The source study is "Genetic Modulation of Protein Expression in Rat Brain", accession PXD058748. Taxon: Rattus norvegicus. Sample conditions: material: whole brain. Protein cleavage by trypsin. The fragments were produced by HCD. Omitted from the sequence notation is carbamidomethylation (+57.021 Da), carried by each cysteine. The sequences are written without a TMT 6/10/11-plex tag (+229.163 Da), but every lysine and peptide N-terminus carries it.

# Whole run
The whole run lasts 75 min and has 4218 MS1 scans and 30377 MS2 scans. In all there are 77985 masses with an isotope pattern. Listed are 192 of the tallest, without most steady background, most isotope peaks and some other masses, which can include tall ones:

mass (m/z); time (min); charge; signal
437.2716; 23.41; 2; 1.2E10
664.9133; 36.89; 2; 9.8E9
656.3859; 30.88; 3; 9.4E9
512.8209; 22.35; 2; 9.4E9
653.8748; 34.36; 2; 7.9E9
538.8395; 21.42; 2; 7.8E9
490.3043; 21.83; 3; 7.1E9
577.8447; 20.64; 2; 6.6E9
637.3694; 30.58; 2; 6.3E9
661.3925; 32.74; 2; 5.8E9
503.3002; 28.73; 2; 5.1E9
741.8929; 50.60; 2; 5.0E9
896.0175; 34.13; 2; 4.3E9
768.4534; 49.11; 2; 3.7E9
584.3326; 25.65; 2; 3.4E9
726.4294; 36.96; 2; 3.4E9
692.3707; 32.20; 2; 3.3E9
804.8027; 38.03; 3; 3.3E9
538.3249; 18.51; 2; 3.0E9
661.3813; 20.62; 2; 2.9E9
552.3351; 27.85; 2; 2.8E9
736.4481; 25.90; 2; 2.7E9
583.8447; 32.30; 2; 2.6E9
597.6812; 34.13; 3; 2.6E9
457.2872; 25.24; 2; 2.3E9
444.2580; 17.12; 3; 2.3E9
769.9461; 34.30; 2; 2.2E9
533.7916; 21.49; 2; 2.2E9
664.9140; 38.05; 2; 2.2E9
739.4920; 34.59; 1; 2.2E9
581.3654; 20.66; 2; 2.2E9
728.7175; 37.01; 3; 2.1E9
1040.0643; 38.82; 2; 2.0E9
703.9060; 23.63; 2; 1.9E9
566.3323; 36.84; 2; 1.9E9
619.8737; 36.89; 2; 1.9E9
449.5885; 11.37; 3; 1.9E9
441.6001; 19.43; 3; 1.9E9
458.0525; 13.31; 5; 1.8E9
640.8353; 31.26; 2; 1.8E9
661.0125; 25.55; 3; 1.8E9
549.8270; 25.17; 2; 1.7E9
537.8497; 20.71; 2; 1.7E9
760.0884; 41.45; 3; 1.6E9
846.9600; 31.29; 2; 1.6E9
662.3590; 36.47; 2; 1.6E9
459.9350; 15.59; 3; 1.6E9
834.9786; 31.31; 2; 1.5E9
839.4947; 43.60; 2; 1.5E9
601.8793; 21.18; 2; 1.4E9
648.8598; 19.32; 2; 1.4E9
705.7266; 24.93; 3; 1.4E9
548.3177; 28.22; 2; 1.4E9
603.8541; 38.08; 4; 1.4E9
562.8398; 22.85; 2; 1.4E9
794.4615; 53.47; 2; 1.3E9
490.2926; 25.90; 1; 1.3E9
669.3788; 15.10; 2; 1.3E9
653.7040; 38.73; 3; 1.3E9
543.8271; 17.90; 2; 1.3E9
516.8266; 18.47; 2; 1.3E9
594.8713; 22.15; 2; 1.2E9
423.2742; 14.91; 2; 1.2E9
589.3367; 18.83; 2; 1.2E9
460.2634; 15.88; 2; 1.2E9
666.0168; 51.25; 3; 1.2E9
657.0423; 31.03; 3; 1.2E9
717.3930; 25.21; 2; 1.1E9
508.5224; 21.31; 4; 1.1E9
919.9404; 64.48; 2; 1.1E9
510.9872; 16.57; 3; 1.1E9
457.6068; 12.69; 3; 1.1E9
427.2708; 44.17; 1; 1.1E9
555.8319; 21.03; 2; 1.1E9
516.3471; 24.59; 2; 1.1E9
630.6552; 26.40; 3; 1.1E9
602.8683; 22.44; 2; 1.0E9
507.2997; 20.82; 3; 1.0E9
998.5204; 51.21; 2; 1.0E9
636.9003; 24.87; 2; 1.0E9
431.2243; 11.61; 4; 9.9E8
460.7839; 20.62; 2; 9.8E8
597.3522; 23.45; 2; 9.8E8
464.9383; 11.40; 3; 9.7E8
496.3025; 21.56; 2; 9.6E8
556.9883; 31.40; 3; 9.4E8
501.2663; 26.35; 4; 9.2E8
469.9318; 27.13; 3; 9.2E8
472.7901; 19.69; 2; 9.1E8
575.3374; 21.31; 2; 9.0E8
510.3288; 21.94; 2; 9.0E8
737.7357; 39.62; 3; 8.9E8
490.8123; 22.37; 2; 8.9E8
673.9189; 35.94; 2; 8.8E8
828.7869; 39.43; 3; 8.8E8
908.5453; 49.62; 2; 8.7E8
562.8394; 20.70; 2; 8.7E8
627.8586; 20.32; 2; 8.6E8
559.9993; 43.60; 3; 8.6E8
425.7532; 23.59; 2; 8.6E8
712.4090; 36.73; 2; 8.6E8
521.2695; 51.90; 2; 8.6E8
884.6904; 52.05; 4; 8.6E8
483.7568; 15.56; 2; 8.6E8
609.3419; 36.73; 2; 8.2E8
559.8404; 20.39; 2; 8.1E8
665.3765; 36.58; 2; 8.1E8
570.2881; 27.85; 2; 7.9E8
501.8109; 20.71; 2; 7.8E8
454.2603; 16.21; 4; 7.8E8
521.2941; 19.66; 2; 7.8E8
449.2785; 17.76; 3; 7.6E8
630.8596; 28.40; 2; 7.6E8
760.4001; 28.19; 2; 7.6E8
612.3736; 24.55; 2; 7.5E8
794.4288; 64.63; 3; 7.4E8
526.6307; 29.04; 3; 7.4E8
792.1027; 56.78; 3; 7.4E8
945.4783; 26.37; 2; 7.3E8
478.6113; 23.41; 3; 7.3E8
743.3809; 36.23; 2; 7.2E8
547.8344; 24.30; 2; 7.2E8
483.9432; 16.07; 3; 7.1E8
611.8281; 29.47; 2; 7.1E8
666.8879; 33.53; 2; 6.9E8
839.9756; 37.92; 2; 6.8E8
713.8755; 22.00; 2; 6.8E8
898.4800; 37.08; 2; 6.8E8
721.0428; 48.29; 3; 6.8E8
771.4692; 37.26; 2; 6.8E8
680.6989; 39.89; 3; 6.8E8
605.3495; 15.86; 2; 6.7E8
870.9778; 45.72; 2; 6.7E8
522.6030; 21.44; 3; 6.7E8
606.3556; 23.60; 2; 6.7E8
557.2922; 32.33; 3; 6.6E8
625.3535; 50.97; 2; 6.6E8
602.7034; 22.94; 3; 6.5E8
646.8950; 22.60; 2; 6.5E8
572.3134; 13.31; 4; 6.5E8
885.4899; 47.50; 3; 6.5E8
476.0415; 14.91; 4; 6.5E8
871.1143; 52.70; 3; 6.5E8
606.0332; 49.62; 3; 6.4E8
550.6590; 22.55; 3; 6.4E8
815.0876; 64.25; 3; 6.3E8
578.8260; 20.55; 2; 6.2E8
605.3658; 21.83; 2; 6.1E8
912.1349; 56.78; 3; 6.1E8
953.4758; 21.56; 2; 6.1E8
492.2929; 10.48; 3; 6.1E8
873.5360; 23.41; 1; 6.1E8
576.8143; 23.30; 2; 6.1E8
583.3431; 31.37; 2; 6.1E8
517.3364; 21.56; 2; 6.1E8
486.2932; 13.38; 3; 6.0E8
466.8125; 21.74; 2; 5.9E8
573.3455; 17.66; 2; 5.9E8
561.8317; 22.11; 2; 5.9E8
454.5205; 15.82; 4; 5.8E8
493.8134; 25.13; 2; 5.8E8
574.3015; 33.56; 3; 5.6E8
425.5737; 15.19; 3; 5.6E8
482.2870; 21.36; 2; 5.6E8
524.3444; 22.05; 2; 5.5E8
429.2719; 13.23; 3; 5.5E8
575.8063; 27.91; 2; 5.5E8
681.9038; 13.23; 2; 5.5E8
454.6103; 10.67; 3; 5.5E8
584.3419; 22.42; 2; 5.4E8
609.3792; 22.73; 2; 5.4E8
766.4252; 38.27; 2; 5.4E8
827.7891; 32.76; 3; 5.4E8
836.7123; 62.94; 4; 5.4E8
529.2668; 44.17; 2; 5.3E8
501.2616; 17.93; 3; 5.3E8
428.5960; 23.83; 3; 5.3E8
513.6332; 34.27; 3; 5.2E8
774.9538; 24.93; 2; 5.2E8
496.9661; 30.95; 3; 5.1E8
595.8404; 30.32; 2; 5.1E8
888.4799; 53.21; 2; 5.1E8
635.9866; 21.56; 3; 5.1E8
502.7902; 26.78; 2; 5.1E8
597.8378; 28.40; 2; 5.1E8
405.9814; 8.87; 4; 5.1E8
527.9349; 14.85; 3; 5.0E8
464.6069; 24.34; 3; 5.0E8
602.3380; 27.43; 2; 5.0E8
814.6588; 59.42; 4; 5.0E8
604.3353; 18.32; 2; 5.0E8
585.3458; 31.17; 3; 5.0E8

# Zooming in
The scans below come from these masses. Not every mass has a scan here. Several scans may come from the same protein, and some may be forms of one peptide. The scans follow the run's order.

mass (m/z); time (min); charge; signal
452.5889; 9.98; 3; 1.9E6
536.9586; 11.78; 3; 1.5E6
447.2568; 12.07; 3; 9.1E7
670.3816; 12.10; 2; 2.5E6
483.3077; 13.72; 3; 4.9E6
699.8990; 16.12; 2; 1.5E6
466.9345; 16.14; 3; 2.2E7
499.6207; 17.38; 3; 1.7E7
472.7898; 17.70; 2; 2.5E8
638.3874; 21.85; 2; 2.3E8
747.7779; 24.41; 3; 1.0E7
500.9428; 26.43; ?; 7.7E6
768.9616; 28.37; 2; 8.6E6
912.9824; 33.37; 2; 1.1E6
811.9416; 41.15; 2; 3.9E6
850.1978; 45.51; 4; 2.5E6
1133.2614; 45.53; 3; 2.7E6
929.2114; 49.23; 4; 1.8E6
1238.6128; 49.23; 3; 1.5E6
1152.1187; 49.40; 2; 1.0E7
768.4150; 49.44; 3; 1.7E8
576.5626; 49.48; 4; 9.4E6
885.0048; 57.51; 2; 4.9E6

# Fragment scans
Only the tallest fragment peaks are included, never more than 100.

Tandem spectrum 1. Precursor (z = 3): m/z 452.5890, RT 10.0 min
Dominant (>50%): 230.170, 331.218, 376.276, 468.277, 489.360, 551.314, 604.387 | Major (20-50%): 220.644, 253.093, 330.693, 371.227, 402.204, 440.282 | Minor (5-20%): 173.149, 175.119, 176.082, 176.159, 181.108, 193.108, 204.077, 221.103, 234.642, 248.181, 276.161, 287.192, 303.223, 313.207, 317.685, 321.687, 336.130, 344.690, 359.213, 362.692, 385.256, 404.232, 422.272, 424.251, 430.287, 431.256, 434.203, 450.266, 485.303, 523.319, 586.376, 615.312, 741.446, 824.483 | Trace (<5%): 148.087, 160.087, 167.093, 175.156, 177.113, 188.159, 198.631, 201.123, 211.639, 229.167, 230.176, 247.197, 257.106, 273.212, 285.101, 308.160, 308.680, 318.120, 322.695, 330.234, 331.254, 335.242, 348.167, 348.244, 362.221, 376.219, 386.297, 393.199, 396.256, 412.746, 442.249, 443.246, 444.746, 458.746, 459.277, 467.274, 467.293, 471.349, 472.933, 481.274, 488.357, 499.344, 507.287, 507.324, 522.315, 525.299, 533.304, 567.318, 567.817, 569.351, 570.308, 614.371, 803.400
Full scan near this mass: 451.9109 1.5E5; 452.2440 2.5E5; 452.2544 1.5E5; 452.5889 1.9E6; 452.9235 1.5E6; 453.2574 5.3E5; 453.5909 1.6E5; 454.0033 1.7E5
Peak assignments: 230.170: intact tag; 234.642: b2^2+; 253.093: internal-HD; 257.106: internal-HM(+15.99)-CO; 285.101: internal-HM(+15.99); 303.223: a1; 308.160: b3^2+; 331.218: b1; 362.221: y4-H2O^2+; 371.227: y4^2+; 376.276: y1; 412.746: y5-CH4SO^2+; 431.256: parent-CH4SO^3+; 434.203: b5^2+; 440.282: a2; 444.746: y5^2+; 450.266: b2-H2O; 468.277: b2; 471.349: y2-H2O; 489.360: y2; 551.314: b3-CH4SO; 586.376: y3-H2O; 604.387: y3; 615.312: b3; 741.446: y4; 803.400: b5-CH4SO; 824.483: y5-CH4SO
Peptide call: THM(+15.99)HDLK, probability 0.99
Source protein: Septin-5 (Septin5, Q9JJM9)

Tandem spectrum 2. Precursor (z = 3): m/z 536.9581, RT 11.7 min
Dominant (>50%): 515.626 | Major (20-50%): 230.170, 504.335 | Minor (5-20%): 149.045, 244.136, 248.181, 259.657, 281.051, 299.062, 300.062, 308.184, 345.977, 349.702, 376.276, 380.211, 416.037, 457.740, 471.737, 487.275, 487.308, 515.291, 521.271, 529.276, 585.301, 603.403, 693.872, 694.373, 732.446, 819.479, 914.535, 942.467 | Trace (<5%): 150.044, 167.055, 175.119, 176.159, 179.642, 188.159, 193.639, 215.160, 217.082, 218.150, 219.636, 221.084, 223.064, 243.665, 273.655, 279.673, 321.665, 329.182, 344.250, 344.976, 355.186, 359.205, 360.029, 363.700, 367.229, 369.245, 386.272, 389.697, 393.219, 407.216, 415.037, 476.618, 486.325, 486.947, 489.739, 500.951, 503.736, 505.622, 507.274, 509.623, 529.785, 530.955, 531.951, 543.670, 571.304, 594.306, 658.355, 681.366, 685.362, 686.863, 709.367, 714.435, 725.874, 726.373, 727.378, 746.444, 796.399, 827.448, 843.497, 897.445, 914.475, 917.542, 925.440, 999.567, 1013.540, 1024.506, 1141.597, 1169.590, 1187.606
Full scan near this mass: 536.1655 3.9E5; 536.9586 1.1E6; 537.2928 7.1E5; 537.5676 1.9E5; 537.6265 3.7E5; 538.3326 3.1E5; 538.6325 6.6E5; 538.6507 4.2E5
Peak assignments: 193.639: b1^2+; 230.170: intact tag; 273.655: b2^2+; 376.276: y1; 386.272: b1; 486.325: y2-H2O; 487.308: y2-NH3; 503.736: b6^2+; 504.335: y2; 515.626: parent-CH4SO^3+; 529.276: b2-NH3; 530.955: parent-H2O^3+; 603.403: y3; 714.435: y4-H2O; 732.446: y4; 819.479: y5; 942.467: b6-CH4SO; 999.567: y7-CH4SO; 1169.590: b8-CH4SO
Peptide call: RCPM(+15.99)SEVQK, probability 0.99
Source protein: Ubiquitin carboxyl-terminal hydrolase 8 (Usp8, D3ZN39)

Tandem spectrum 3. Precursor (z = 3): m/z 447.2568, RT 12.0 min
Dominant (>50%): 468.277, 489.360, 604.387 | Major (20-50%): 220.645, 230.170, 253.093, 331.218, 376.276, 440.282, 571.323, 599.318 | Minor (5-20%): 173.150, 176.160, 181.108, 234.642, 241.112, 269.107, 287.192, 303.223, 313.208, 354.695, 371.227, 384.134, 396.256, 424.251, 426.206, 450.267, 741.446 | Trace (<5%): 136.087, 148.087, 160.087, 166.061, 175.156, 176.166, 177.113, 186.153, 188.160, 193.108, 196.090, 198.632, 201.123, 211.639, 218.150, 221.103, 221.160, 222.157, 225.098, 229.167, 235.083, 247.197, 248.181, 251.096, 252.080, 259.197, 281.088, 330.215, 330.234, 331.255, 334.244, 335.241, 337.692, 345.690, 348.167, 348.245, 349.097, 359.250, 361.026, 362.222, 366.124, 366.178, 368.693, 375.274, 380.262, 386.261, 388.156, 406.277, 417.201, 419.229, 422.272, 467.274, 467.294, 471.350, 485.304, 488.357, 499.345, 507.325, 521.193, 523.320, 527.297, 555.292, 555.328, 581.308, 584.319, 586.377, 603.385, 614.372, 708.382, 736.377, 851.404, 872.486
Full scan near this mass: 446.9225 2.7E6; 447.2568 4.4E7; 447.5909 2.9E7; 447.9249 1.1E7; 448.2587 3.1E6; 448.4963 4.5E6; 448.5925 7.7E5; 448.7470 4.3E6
Compared with scan 1, the neutral mass is about 16.00 Da lighter. The peaks in common include that scan's b1, b2, b2^2+, y1, y2, y3, y4 and y4^2+. Moved by the same mass, divided by the ion's charge: that scan's b3 to 599.318, b5^2+ to 426.206.
Peak assignments: 225.098: internal-HD-CO; 230.170: intact tag; 234.642: b2^2+; 241.112: internal-HM-CO; 253.093: internal-HD; 269.107: internal-HM; 303.223: a1; 331.218: b1; 359.250: y1-NH3; 362.222: y4-H2O^2+; 366.178: internal-HDL; 368.693: b4^2+; 371.227: y4^2+; 376.276: y1; 384.134: internal-MHD; 417.201: b5-H2O^2+; 426.206: b5^2+; 440.282: a2; 450.267: b2-H2O; 468.277: b2; 471.350: y2-H2O; 489.360: y2; 521.193: internal-HMHD; 571.323: a3; 581.308: b3-H2O; 586.377: y3-H2O; 599.318: b3; 604.387: y3; 708.382: a4; 736.377: b4; 741.446: y4; 851.404: b5; 872.486: y5
Peptide call: THMHDLK, probability 0.99
Source protein: Septin-5 (Septin5, Q9JJM9)

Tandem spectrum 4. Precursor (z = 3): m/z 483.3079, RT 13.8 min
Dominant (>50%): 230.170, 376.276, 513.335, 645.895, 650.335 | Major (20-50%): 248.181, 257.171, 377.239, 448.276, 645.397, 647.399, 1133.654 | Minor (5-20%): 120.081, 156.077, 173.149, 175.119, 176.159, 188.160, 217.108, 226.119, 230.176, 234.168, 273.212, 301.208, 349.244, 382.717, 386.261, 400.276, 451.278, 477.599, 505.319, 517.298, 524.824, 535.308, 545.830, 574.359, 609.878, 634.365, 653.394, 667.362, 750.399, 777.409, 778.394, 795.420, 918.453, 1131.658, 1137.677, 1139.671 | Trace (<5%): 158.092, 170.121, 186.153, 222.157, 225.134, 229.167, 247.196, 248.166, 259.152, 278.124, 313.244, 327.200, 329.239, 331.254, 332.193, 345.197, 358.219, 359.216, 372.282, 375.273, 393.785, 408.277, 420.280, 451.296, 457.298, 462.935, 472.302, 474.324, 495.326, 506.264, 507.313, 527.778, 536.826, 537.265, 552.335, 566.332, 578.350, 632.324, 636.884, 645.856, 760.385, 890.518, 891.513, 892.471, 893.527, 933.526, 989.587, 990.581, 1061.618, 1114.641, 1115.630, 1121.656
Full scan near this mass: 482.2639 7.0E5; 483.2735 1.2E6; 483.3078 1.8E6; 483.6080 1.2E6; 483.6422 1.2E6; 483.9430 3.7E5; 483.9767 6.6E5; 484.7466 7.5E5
Peak assignments: 230.170: intact tag; 273.212: a1; 301.208: b1; 372.282: a2; 376.276: y1; 400.276: b2; 457.298: b3; 472.302: b5^2+; 505.319: y2; 524.824: y5^2+; 536.826: b6^2+; 574.359: y6^2+; 634.365: y3
Peptide call: AVGKEEK, probability 0.98
Source protein: Microtubule-associated protein 1A (Map1a, P34926)

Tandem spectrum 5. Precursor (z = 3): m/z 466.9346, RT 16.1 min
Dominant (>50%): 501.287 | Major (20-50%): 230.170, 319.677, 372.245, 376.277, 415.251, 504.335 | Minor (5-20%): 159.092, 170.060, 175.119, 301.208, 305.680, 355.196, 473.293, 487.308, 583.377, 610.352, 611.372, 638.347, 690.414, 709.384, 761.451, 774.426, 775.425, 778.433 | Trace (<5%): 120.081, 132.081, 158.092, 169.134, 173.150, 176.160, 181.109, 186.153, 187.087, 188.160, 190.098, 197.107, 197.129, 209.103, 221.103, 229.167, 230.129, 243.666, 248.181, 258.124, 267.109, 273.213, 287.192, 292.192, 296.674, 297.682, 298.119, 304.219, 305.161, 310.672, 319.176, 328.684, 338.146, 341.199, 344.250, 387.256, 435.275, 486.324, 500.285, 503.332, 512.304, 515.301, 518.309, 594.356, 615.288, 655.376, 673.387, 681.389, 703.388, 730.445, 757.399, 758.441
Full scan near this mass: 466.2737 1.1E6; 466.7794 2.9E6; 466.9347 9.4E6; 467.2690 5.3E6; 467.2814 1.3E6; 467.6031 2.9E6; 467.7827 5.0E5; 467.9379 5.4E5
Peak assignments: 159.092: immonium W; 181.109: internal-HA-CO; 209.103: internal-HA; 230.129: internal-AW-CO; 230.170: intact tag; 258.124: internal-AW; 267.109: internal-EH; 273.213: a1; 301.208: b1; 310.672: b4-H2O^2+; 319.677: b4^2+; 338.146: internal-AEH; 344.250: a2; 355.196: b5^2+; 372.245: b2; 376.277: y1; 473.293: a3; 486.324: y2-H2O; 487.308: y2-NH3; 501.287: b3; 504.335: y2; 610.352: a4; 638.347: b4; 673.387: y3-NH3; 681.389: a5; 690.414: y3; 709.384: b5; 761.451: y4
Peptide call: AAEHAWQK, probability 0.99
Source protein: Ubiquitin carboxyl-terminal hydrolase 8 (Usp8, D3ZN39)

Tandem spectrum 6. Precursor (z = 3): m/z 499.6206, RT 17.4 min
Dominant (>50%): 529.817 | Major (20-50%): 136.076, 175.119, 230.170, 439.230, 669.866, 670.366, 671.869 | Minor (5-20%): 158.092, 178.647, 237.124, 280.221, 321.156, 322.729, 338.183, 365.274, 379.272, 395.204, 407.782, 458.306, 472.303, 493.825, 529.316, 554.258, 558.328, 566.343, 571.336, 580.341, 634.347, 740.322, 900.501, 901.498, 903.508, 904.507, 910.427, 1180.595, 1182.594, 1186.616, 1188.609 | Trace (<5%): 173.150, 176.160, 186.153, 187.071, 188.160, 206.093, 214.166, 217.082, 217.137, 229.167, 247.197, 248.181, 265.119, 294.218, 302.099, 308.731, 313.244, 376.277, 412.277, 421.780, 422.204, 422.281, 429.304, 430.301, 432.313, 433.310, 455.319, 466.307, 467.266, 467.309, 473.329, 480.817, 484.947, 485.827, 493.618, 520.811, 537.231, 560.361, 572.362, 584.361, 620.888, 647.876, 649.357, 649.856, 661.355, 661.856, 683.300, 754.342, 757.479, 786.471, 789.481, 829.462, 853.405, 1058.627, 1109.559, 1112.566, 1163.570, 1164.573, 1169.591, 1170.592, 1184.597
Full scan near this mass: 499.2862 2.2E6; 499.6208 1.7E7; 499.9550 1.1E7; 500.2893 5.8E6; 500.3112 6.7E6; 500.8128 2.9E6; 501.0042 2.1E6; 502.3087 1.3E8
Peak assignments: 136.076: immonium Y; 158.092: y1-NH3; 175.119: y1; 187.071: internal-GE; 217.082: internal-DT; 230.170: intact tag; 237.124: internal-TY-CO; 265.119: internal-TY; 294.218: b1^2+; 302.099: internal-GED; 321.156: y2-NH3; 322.729: b2^2+; 338.183: y2; 379.272: b3^2+; 407.782: b4^2+; 422.204: y3-NH3; 439.230: y3; 472.303: b5^2+; 493.618: parent-H2O^3+; 520.811: b6-H2O^2+; 529.817: b6^2+; 537.231: y4-NH3; 554.258: y4; 571.336: b7-H2O^2+; 580.341: b7^2+; 683.300: y5; 740.322: y6; 853.405: y7; 910.427: y8; 1058.627: b6
Peptide call: KGLGEDTYR, probability 0.99
Source protein: Mitochondrial glutamate carrier 2 (Slc25a18, Q505J6)

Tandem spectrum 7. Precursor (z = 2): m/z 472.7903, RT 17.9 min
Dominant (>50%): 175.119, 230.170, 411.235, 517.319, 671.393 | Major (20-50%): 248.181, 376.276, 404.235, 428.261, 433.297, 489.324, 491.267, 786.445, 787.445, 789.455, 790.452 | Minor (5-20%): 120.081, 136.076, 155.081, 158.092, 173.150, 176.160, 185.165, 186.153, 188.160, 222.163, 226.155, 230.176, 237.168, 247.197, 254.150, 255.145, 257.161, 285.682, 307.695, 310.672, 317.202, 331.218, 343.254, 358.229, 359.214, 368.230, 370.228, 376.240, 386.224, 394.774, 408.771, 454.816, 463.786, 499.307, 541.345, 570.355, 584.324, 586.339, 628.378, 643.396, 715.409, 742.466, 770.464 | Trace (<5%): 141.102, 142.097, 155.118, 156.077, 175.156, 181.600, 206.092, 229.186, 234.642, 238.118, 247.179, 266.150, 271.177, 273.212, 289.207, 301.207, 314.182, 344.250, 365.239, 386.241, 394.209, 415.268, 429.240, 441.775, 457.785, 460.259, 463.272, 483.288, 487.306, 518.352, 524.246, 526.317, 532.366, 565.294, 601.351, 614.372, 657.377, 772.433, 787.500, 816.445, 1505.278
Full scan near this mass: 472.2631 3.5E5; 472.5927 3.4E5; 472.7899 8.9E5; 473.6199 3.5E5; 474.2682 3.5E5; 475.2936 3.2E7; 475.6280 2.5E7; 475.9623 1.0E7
Peak assignments: 158.092: y1-NH3; 175.119: y1; 230.170: intact tag; 254.150: internal-PGV; 257.161: y2-NH3; 271.177: y5^2+; 289.207: a1; 314.182: y3-NH3; 317.202: b1; 376.240: a2; 386.224: b2-H2O; 404.235: b2; 411.235: y4-NH3; 428.261: y4; 463.786: parent-H2O^2+; 489.324: a3; 499.307: b3-H2O; 517.319: b3; 541.345: y5; 614.372: b4; 628.378: y6; 643.396: a5; 671.393: b5; 742.466: a6; 770.464: b6
Peptide call: SSLPGVR, probability 0.99
Source protein: Neurocan core protein (Ncan, P55067)

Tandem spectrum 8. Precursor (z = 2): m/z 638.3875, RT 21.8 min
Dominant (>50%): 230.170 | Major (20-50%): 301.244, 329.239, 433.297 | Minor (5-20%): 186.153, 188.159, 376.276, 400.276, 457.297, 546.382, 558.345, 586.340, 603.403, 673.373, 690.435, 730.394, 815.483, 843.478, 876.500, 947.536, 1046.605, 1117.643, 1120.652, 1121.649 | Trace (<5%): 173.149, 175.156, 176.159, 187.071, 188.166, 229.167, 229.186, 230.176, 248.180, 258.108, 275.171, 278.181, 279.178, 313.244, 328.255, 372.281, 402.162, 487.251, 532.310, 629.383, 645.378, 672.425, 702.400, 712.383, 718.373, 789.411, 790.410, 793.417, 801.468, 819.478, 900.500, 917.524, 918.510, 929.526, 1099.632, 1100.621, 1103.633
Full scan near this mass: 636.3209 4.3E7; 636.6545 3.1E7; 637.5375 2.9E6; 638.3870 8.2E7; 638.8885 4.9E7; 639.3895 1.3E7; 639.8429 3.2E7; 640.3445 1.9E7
Peak assignments: 187.071: internal-GE; 230.170: intact tag; 258.108: internal-AGE; 301.244: a1; 329.239: b1; 372.281: a2; 376.276: y1; 400.276: b2; 433.297: y2; 457.297: b3; 546.382: y3; 558.345: a4; 586.340: b4; 603.403: y4; 629.383: parent-H2O^2+; 645.378: a5; 672.425: y5-H2O; 673.373: b5; 690.435: y5; 702.400: a6; 712.383: b6-H2O; 730.394: b6; 801.468: y6-H2O; 815.483: a7; 819.478: y6; 843.478: b7; 876.500: y7; 900.500: b8; 929.526: y8-H2O; 947.536: y8
Peptide call: VAGESGLGK, probability 0.99
Source protein: Septin-5 (Septin5, Q9JJM9) (or a close relative)

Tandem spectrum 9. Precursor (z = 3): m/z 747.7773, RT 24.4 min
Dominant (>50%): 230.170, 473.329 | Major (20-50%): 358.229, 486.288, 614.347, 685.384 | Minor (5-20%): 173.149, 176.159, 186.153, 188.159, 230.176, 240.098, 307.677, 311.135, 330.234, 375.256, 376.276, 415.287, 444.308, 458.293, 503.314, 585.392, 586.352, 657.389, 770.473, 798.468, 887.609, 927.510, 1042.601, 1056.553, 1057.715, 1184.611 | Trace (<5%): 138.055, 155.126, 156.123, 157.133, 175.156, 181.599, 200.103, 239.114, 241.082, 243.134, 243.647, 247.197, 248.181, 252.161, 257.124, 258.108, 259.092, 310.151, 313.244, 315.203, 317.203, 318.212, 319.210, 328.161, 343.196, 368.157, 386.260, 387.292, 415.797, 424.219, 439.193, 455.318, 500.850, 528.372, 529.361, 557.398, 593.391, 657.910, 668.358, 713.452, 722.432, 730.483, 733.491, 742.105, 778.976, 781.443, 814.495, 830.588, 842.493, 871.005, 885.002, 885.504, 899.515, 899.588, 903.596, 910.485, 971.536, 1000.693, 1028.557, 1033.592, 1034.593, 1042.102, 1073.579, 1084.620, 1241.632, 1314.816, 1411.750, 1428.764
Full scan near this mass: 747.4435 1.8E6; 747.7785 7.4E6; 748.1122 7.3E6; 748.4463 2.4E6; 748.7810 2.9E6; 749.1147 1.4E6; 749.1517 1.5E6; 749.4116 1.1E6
Peak assignments: 200.103: internal-QA; 230.170: intact tag; 240.098: internal-EQ-H2O; 241.082: internal-EE-H2O; 243.134: internal-LE; 257.124: internal-QQ; 258.108: internal-EQ; 259.092: internal-EE; 328.161: internal-QQA; 330.234: a1; 358.229: b1; 376.276: y1; 387.292: internal-GK-CO; 415.287: internal-GK; 415.797: y3^2+; 444.308: y4^2+; 455.318: y2-H2O; 458.293: a2; 473.329: y2; 486.288: b2; 500.850: y5^2+; 528.372: internal-LGK; 529.361: y6^2+; 585.392: internal-GLGK; 586.352: a3; 593.391: y7^2+; 614.347: b3; 657.389: a4; 657.910: y8^2+; 668.358: b4-NH3; 685.384: b4; 722.432: y9^2+; 742.105: parent-NH3^3+; 770.473: a5; 778.976: y10^2+; 781.443: b5-NH3; 798.468: b5; 814.495: y11^2+; 830.588: y3; 885.002: b12^2+; 885.504: b12^2+ iso1; 887.609: y4; 899.515: a6; 910.485: b6-NH3; 927.510: b6; 1000.693: y5; 1028.557: a7; 1056.553: b7; 1057.715: y6; 1184.611: b8; 1241.632: b9; 1314.816: y8; 1411.750: b11
Peptide call: QQQALEEQGLGKPK, probability 0.99
Source protein: Calmodulin-regulated spectrin-associated protein 1 (Camsap1, D3Z8E6)

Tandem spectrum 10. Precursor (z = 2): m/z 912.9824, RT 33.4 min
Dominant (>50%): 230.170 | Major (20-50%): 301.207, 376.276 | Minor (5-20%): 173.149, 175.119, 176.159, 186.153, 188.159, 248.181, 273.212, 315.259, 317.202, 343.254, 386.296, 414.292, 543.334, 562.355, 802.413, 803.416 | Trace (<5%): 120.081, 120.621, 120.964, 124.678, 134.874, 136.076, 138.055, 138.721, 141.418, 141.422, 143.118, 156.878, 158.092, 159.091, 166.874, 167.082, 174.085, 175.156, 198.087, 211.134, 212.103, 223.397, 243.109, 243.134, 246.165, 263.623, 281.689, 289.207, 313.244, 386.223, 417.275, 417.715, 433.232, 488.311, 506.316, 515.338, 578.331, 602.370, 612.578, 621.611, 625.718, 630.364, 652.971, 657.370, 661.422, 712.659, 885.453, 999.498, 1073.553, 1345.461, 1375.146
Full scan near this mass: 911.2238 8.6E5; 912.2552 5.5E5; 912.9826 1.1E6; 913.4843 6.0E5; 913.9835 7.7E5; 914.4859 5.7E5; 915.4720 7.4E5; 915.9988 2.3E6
Peak assignments: 159.091: immonium W; 230.170: intact tag; 273.212: a1; 301.207: b1; 376.276: y1; 386.296: a2; 414.292: b2; 515.338: a3; 543.334: b3; 562.355: y2; 602.370: a4; 630.364: b4; 661.422: y3; 802.413: b6; 885.453: b7-CH4SO; 999.498: b8-CH4SO
Peptide call: ALESGDM(+15.99)NTVWK, probability 0.99
Source protein: IQ motif containing GTPase activating protein 1 (Iqgap1, A0A8I6AJK7)

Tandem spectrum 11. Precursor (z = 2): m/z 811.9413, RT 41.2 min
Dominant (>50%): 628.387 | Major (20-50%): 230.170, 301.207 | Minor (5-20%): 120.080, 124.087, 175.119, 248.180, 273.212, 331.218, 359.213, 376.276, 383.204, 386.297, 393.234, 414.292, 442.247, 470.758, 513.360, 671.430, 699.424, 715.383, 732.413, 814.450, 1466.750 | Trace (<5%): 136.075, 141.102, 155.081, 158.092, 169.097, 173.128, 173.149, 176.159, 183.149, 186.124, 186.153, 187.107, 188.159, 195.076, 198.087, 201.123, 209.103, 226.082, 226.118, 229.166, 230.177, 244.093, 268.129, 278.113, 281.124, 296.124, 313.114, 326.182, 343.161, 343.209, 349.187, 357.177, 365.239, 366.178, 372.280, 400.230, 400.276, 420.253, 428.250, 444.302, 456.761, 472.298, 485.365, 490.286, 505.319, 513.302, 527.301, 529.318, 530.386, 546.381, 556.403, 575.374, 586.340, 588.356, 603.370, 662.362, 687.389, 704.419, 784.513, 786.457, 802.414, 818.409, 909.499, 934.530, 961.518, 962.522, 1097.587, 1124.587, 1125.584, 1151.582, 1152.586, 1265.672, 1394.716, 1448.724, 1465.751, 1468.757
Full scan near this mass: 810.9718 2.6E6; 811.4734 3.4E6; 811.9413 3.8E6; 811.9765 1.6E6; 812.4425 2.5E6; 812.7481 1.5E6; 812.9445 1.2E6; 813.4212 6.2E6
Peak assignments: 120.080: immonium F; 136.075: immonium Y; 158.092: y1-NH3; 175.119: y1; 230.170: intact tag; 326.182: y3-NH3; 331.218: a1; 343.209: y3; 359.213: b1; 383.204: y4-NH3; 400.230: y4; 444.302: a2; 472.298: b2; 529.318: b3; 586.340: b4; 662.362: y6; 687.389: a5; 715.383: b5; 786.457: a6; 814.450: b6; 961.518: b7; 962.522: b7 iso1; 1124.587: b8; 1151.582: y11
Peptide call: ELGGEVFYVGPAR, probability 0.99
Source protein: Neurocan core protein (Ncan, P55067)

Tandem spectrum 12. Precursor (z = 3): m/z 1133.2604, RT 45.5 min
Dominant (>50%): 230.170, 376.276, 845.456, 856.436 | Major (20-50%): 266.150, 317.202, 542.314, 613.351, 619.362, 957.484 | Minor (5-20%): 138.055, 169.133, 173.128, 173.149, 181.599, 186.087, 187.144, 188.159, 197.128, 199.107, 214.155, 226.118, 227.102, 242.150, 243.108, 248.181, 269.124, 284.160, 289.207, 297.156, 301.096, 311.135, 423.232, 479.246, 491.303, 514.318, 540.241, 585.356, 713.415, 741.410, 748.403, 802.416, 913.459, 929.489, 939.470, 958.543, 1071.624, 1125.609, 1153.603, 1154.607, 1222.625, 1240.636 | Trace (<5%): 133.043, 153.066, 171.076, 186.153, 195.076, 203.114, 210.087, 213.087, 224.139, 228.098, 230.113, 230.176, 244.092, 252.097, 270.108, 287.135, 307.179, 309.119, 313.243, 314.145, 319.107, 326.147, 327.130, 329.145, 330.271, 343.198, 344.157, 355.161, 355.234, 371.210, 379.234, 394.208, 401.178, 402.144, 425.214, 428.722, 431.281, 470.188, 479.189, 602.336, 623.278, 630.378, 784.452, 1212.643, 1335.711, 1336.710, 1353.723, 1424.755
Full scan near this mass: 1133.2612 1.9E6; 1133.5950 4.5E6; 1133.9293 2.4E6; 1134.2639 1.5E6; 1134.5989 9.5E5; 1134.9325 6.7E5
Peak assignments: 133.043: immonium C(cam); 169.133: internal-PV-CO; 186.087: internal-GQ; 197.128: internal-PV; 199.107: internal-TP; 214.155: internal-IQ-CO; 226.118: internal-PQ; 227.102: internal-PE; 230.113: internal-QT; 230.170: intact tag; 242.150: internal-IQ; 243.108: internal-GGQ; 244.092: internal-QD; 266.150: internal-PVS-H2O; 269.124: internal-GQT-H2O; 284.160: internal-PVS; 287.135: internal-GQT; 289.207: a1; 297.156: internal-PQA; 301.096: internal-TGC-H2O; 314.145: internal-AGGQ; 317.202: b1; 319.107: internal-TGC; 343.198: internal-TIQ; 344.157: internal-GGQT; 355.161: internal-PEQ; 355.234: internal-IQL; 376.276: y1; 423.232: y5^2+; 425.214: internal-PQAQ; 470.188: internal-PEQD; 491.303: y2; 514.318: a3; 540.241: internal-PQAQD; 542.314: b3; 585.356: a4; 602.336: y3-NH3; 613.351: b4; 619.362: y3; 713.415: a5; 741.410: b5; 748.403: y4; 845.456: y5; 856.436: b6; 929.489: a7; 939.470: b7-H2O; 957.484: b7; 958.543: y6; 1071.624: y7; 1125.609: a9; 1153.603: b9; 1154.607: b9 iso1; 1212.643: y21-NH3^2+; 1222.625: b10-H2O; 1240.636: b10; 1335.711: b11-H2O; 1336.710: b11-H2O iso1; 1353.723: b11; 1424.755: b12
Peptide call: SPQAQDTPVSIAGGQTGCTIQLLPEQDK, probability 0.99
Source protein: a variant or close relative of Microtubule-associated protein 1A (Map1a, P34926)

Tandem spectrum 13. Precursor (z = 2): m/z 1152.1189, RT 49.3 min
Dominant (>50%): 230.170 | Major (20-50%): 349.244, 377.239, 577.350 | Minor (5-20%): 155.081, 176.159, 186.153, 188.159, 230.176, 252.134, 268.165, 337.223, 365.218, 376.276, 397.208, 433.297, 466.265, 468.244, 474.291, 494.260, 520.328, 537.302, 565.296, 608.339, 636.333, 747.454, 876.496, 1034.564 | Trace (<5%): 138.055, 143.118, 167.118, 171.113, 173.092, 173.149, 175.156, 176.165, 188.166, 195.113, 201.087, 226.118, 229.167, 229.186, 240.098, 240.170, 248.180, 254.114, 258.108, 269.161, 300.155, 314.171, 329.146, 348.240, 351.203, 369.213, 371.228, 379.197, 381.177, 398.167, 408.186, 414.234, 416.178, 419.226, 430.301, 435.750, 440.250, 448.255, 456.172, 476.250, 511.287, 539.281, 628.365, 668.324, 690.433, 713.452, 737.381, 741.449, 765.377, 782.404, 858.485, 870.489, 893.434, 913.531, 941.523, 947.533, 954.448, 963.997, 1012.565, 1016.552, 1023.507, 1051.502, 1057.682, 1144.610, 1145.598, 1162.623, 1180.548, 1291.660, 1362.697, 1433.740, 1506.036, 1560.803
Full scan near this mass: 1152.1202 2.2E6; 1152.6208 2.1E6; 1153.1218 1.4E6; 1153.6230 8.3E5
Peak assignments: 230.170: intact tag; 240.098: internal-AEG-H2O; 252.134: internal-PPG; 258.108: internal-AEG; 268.165: internal-PGL; 300.155: internal-GLE; 314.171: internal-LEA; 329.146: internal-AEQ; 349.244: a1; 365.218: internal-PPGL; 376.276: y1; 377.239: b1; 397.208: internal-PGLE; 416.178: internal-AEQS; 433.297: y2; 468.244: internal-PGLEA; 474.291: b2; 494.260: internal-PPGLE; 520.328: y3; 539.281: internal-PGLEAA; 565.296: internal-PPGLEA; 577.350: y4; 628.365: b4; 690.433: y5; 713.452: a5; 741.449: b5; 747.454: y6; 858.485: y7-H2O; 870.489: b6; 876.496: y7; 913.531: a7; 941.523: b7; 947.533: y8; 963.997: y18^2+; 1012.565: b8; 1016.552: y9-H2O; 1034.564: y9; 1144.610: y10-H2O; 1145.598: y10-NH3; 1162.623: y10; 1291.660: y11; 1362.697: y12; 1433.740: y13
Peptide call: FPPGLEAAEQSAEGLGSGK, probability 0.99
Source protein: Microtubule-associated protein 1A (Map1a, P34926)

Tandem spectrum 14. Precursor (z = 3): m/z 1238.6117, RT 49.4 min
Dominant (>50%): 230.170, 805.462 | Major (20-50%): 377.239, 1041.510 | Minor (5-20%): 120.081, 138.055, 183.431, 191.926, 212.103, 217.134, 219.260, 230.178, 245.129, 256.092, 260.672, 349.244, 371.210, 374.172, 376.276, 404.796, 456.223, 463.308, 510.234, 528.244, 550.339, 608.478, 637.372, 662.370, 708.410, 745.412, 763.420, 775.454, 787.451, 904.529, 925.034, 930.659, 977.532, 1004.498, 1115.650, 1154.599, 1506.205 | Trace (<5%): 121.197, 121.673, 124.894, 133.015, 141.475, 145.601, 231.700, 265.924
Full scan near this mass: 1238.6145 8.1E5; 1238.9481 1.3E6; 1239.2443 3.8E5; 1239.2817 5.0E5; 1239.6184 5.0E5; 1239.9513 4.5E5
Peak assignments: 120.081: immonium F; 212.103: internal-GPG; 217.134: internal-PF-CO; 230.170: intact tag; 245.129: internal-PF; 349.244: a1; 374.172: internal-PFE; 376.276: y1; 377.239: b1; 463.308: y2; 528.244: internal-PGPFE; 550.339: y3; 637.372: y4; 662.370: b4; 708.410: y5; 745.412: b5-H2O; 763.420: b5; 787.451: y6-H2O; 805.462: y6; 904.529: y7; 1041.510: b7; 1154.599: b8
Peptide call: FPTSTYDLSGPEGPGPFEASQAADSAVPASSSK, probability 0.90
Source protein: Microtubule-associated protein 1A (Map1a, P34926)

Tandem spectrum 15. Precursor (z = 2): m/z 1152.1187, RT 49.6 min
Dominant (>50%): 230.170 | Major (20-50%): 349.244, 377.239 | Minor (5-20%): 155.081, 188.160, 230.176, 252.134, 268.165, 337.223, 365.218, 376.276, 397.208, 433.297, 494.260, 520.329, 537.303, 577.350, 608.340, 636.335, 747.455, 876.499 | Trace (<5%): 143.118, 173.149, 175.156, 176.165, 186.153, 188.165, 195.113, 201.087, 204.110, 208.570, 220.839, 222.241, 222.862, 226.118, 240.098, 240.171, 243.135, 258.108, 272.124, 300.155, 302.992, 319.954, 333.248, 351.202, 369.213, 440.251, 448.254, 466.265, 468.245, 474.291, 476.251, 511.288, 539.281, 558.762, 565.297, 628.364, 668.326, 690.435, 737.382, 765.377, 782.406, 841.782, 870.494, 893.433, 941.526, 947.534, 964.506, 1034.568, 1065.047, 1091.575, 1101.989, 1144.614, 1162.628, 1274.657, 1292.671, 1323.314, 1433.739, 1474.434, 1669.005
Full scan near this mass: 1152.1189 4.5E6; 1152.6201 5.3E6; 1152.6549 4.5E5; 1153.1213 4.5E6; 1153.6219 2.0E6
Same precursor as scan 13 and at about the same time. The peaks in common include that scan's y4, y5, y6, y7, y8, y9, y10 and y13.
Peak assignments: 230.170: intact tag; 240.098: internal-AEG-H2O; 252.134: internal-PPG; 258.108: internal-AEG; 268.165: internal-PGL; 272.124: internal-EAA; 300.155: internal-GLE; 349.244: a1; 365.218: internal-PPGL; 376.276: y1; 377.239: b1; 397.208: internal-PGLE; 433.297: y2; 468.245: internal-PGLEA; 474.291: b2; 494.260: internal-PPGLE; 520.329: y3; 539.281: internal-PGLEAA; 565.297: internal-PPGLEA; 577.350: y4; 628.364: b4; 690.435: y5; 747.455: y6; 870.494: b6; 876.499: y7; 941.526: b7; 947.534: y8; 1034.568: y9; 1144.614: y10-H2O; 1162.628: y10; 1433.739: y13
Peptide call: FPPGLEAAEQSAEGLGSGK, probability 0.99
Source protein: Microtubule-associated protein 1A (Map1a, P34926)

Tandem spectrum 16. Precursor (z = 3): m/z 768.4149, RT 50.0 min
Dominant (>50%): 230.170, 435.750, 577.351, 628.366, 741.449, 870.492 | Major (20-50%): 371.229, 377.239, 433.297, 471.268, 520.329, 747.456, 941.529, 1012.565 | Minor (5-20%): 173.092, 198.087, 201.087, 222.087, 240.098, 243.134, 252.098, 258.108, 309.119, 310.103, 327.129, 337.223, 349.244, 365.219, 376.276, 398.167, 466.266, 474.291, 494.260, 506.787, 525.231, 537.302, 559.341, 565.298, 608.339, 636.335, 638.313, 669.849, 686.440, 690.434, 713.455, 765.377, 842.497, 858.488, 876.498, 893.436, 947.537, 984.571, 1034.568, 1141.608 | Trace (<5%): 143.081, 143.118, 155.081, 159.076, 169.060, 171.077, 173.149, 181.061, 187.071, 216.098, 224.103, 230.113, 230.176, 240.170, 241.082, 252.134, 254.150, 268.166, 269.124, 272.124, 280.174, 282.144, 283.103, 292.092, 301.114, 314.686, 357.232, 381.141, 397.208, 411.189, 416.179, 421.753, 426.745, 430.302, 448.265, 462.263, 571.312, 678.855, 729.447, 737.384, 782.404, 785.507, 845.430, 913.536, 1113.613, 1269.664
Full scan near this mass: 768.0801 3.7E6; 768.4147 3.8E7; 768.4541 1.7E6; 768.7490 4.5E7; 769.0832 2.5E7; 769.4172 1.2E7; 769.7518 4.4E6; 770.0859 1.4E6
Same neutral mass as scan 15, in a different charge state and at about the same time. Recurring here: scan 15's y2, y3, y4, y5, y6, y7, y8 and y9.
Peak assignments: 143.081: internal-AA; 155.081: internal-PG; 159.076: internal-SA; 169.060: internal-EG-H2O; 173.092: internal-EA-CO; 187.071: internal-EG; 198.087: internal-QS-H2O; 201.087: internal-EA; 216.098: internal-QS; 230.113: internal-EQ-CO; 230.170: intact tag; 240.098: internal-EQ-H2O; 243.134: internal-LE; 252.134: internal-PPG; 258.108: internal-EQ; 268.166: internal-PGL; 272.124: internal-EAA; 280.174: y4-H2O^2+; 349.244: a1; 365.219: internal-PPGL; 376.276: y1; 377.239: b1; 397.208: internal-PGLE; 416.179: internal-AEQS; 433.297: y2; 474.291: b2; 494.260: internal-PPGLE; 520.329: y3; 559.341: y4-H2O; 565.298: internal-PPGLEA; 577.351: y4; 628.366: b4; 690.434: y5; 713.455: a5; 729.447: y6-H2O; 741.449: b5; 747.456: y6; 842.497: a6; 858.488: y7-H2O; 870.492: b6; 876.498: y7; 913.536: a7; 941.529: b7; 947.537: y8; 984.571: a8; 1012.565: b8; 1034.568: y9; 1113.613: a9; 1141.608: b9; 1269.664: b10
Peptide call: FPPGLEAAEQSAEGLGSGK, probability 0.99
Source protein: Microtubule-associated protein 1A (Map1a, P34926)

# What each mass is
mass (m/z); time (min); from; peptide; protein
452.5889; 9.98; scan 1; THM(+15.99)HDLK; Septin5
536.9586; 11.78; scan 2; RCPM(+15.99)SEVQK; Usp8
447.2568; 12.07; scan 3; THMHDLK; Septin5
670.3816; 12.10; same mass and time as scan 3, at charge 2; THMHDLK; Septin5
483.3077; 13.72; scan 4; AVGKEEK; Map1a
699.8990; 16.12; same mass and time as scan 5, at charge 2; AAEHAWQK; Usp8
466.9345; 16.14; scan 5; AAEHAWQK; Usp8
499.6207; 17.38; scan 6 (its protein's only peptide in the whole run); KGLGEDTYR; Slc25a18 (rests on one peptide)
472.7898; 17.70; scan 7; SSLPGVR; Ncan
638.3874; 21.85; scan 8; VAGESGLGK; Septin5 (or a close relative)
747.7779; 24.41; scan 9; QQQALEEQGLGKPK; Camsap1
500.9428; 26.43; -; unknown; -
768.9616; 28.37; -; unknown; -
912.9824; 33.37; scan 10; ALESGDM(+15.99)NTVWK; Iqgap1
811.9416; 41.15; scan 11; ELGGEVFYVGPAR; Ncan
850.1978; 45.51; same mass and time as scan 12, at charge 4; SPQAQDTPVSIAGGQTGCTIQLLPEQDK; a variant or close relative of Map1a
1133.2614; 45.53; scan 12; SPQAQDTPVSIAGGQTGCTIQLLPEQDK; a variant or close relative of Map1a
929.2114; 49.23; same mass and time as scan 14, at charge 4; FPTSTYDLSGPEGPGPFEASQAADSAVPASSSK; Map1a
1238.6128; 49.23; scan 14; FPTSTYDLSGPEGPGPFEASQAADSAVPASSSK; Map1a
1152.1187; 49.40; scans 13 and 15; FPPGLEAAEQSAEGLGSGK; Map1a
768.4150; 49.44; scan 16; FPPGLEAAEQSAEGLGSGK; Map1a
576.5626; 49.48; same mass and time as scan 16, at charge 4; FPPGLEAAEQSAEGLGSGK; Map1a
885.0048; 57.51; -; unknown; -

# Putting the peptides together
- Scans 1, 3 and 8: 2 peptides of Septin-5 (Septin5, Q9JJM9). These scans cover residues 49-57 and 290-296 of its 369 residues. 1 of the peptides could also come from a close relative.
- Scans 2 and 5: 2 peptides of Ubiquitin carboxyl-terminal hydrolase 8 (Usp8, D3ZN39). These scans cover residues 566-574 and 869-876 of its 1081 residues.
- Scans 4, 12, 13, 14, 15 and 16: 4 peptides of Microtubule-associated protein 1A (Map1a, P34926) or of its close relatives.
- Scans 7 and 11: 2 peptides of Neurocan core protein (Ncan, P55067). These scans cover residues 231-237 and 256-268 of its 1257 residues.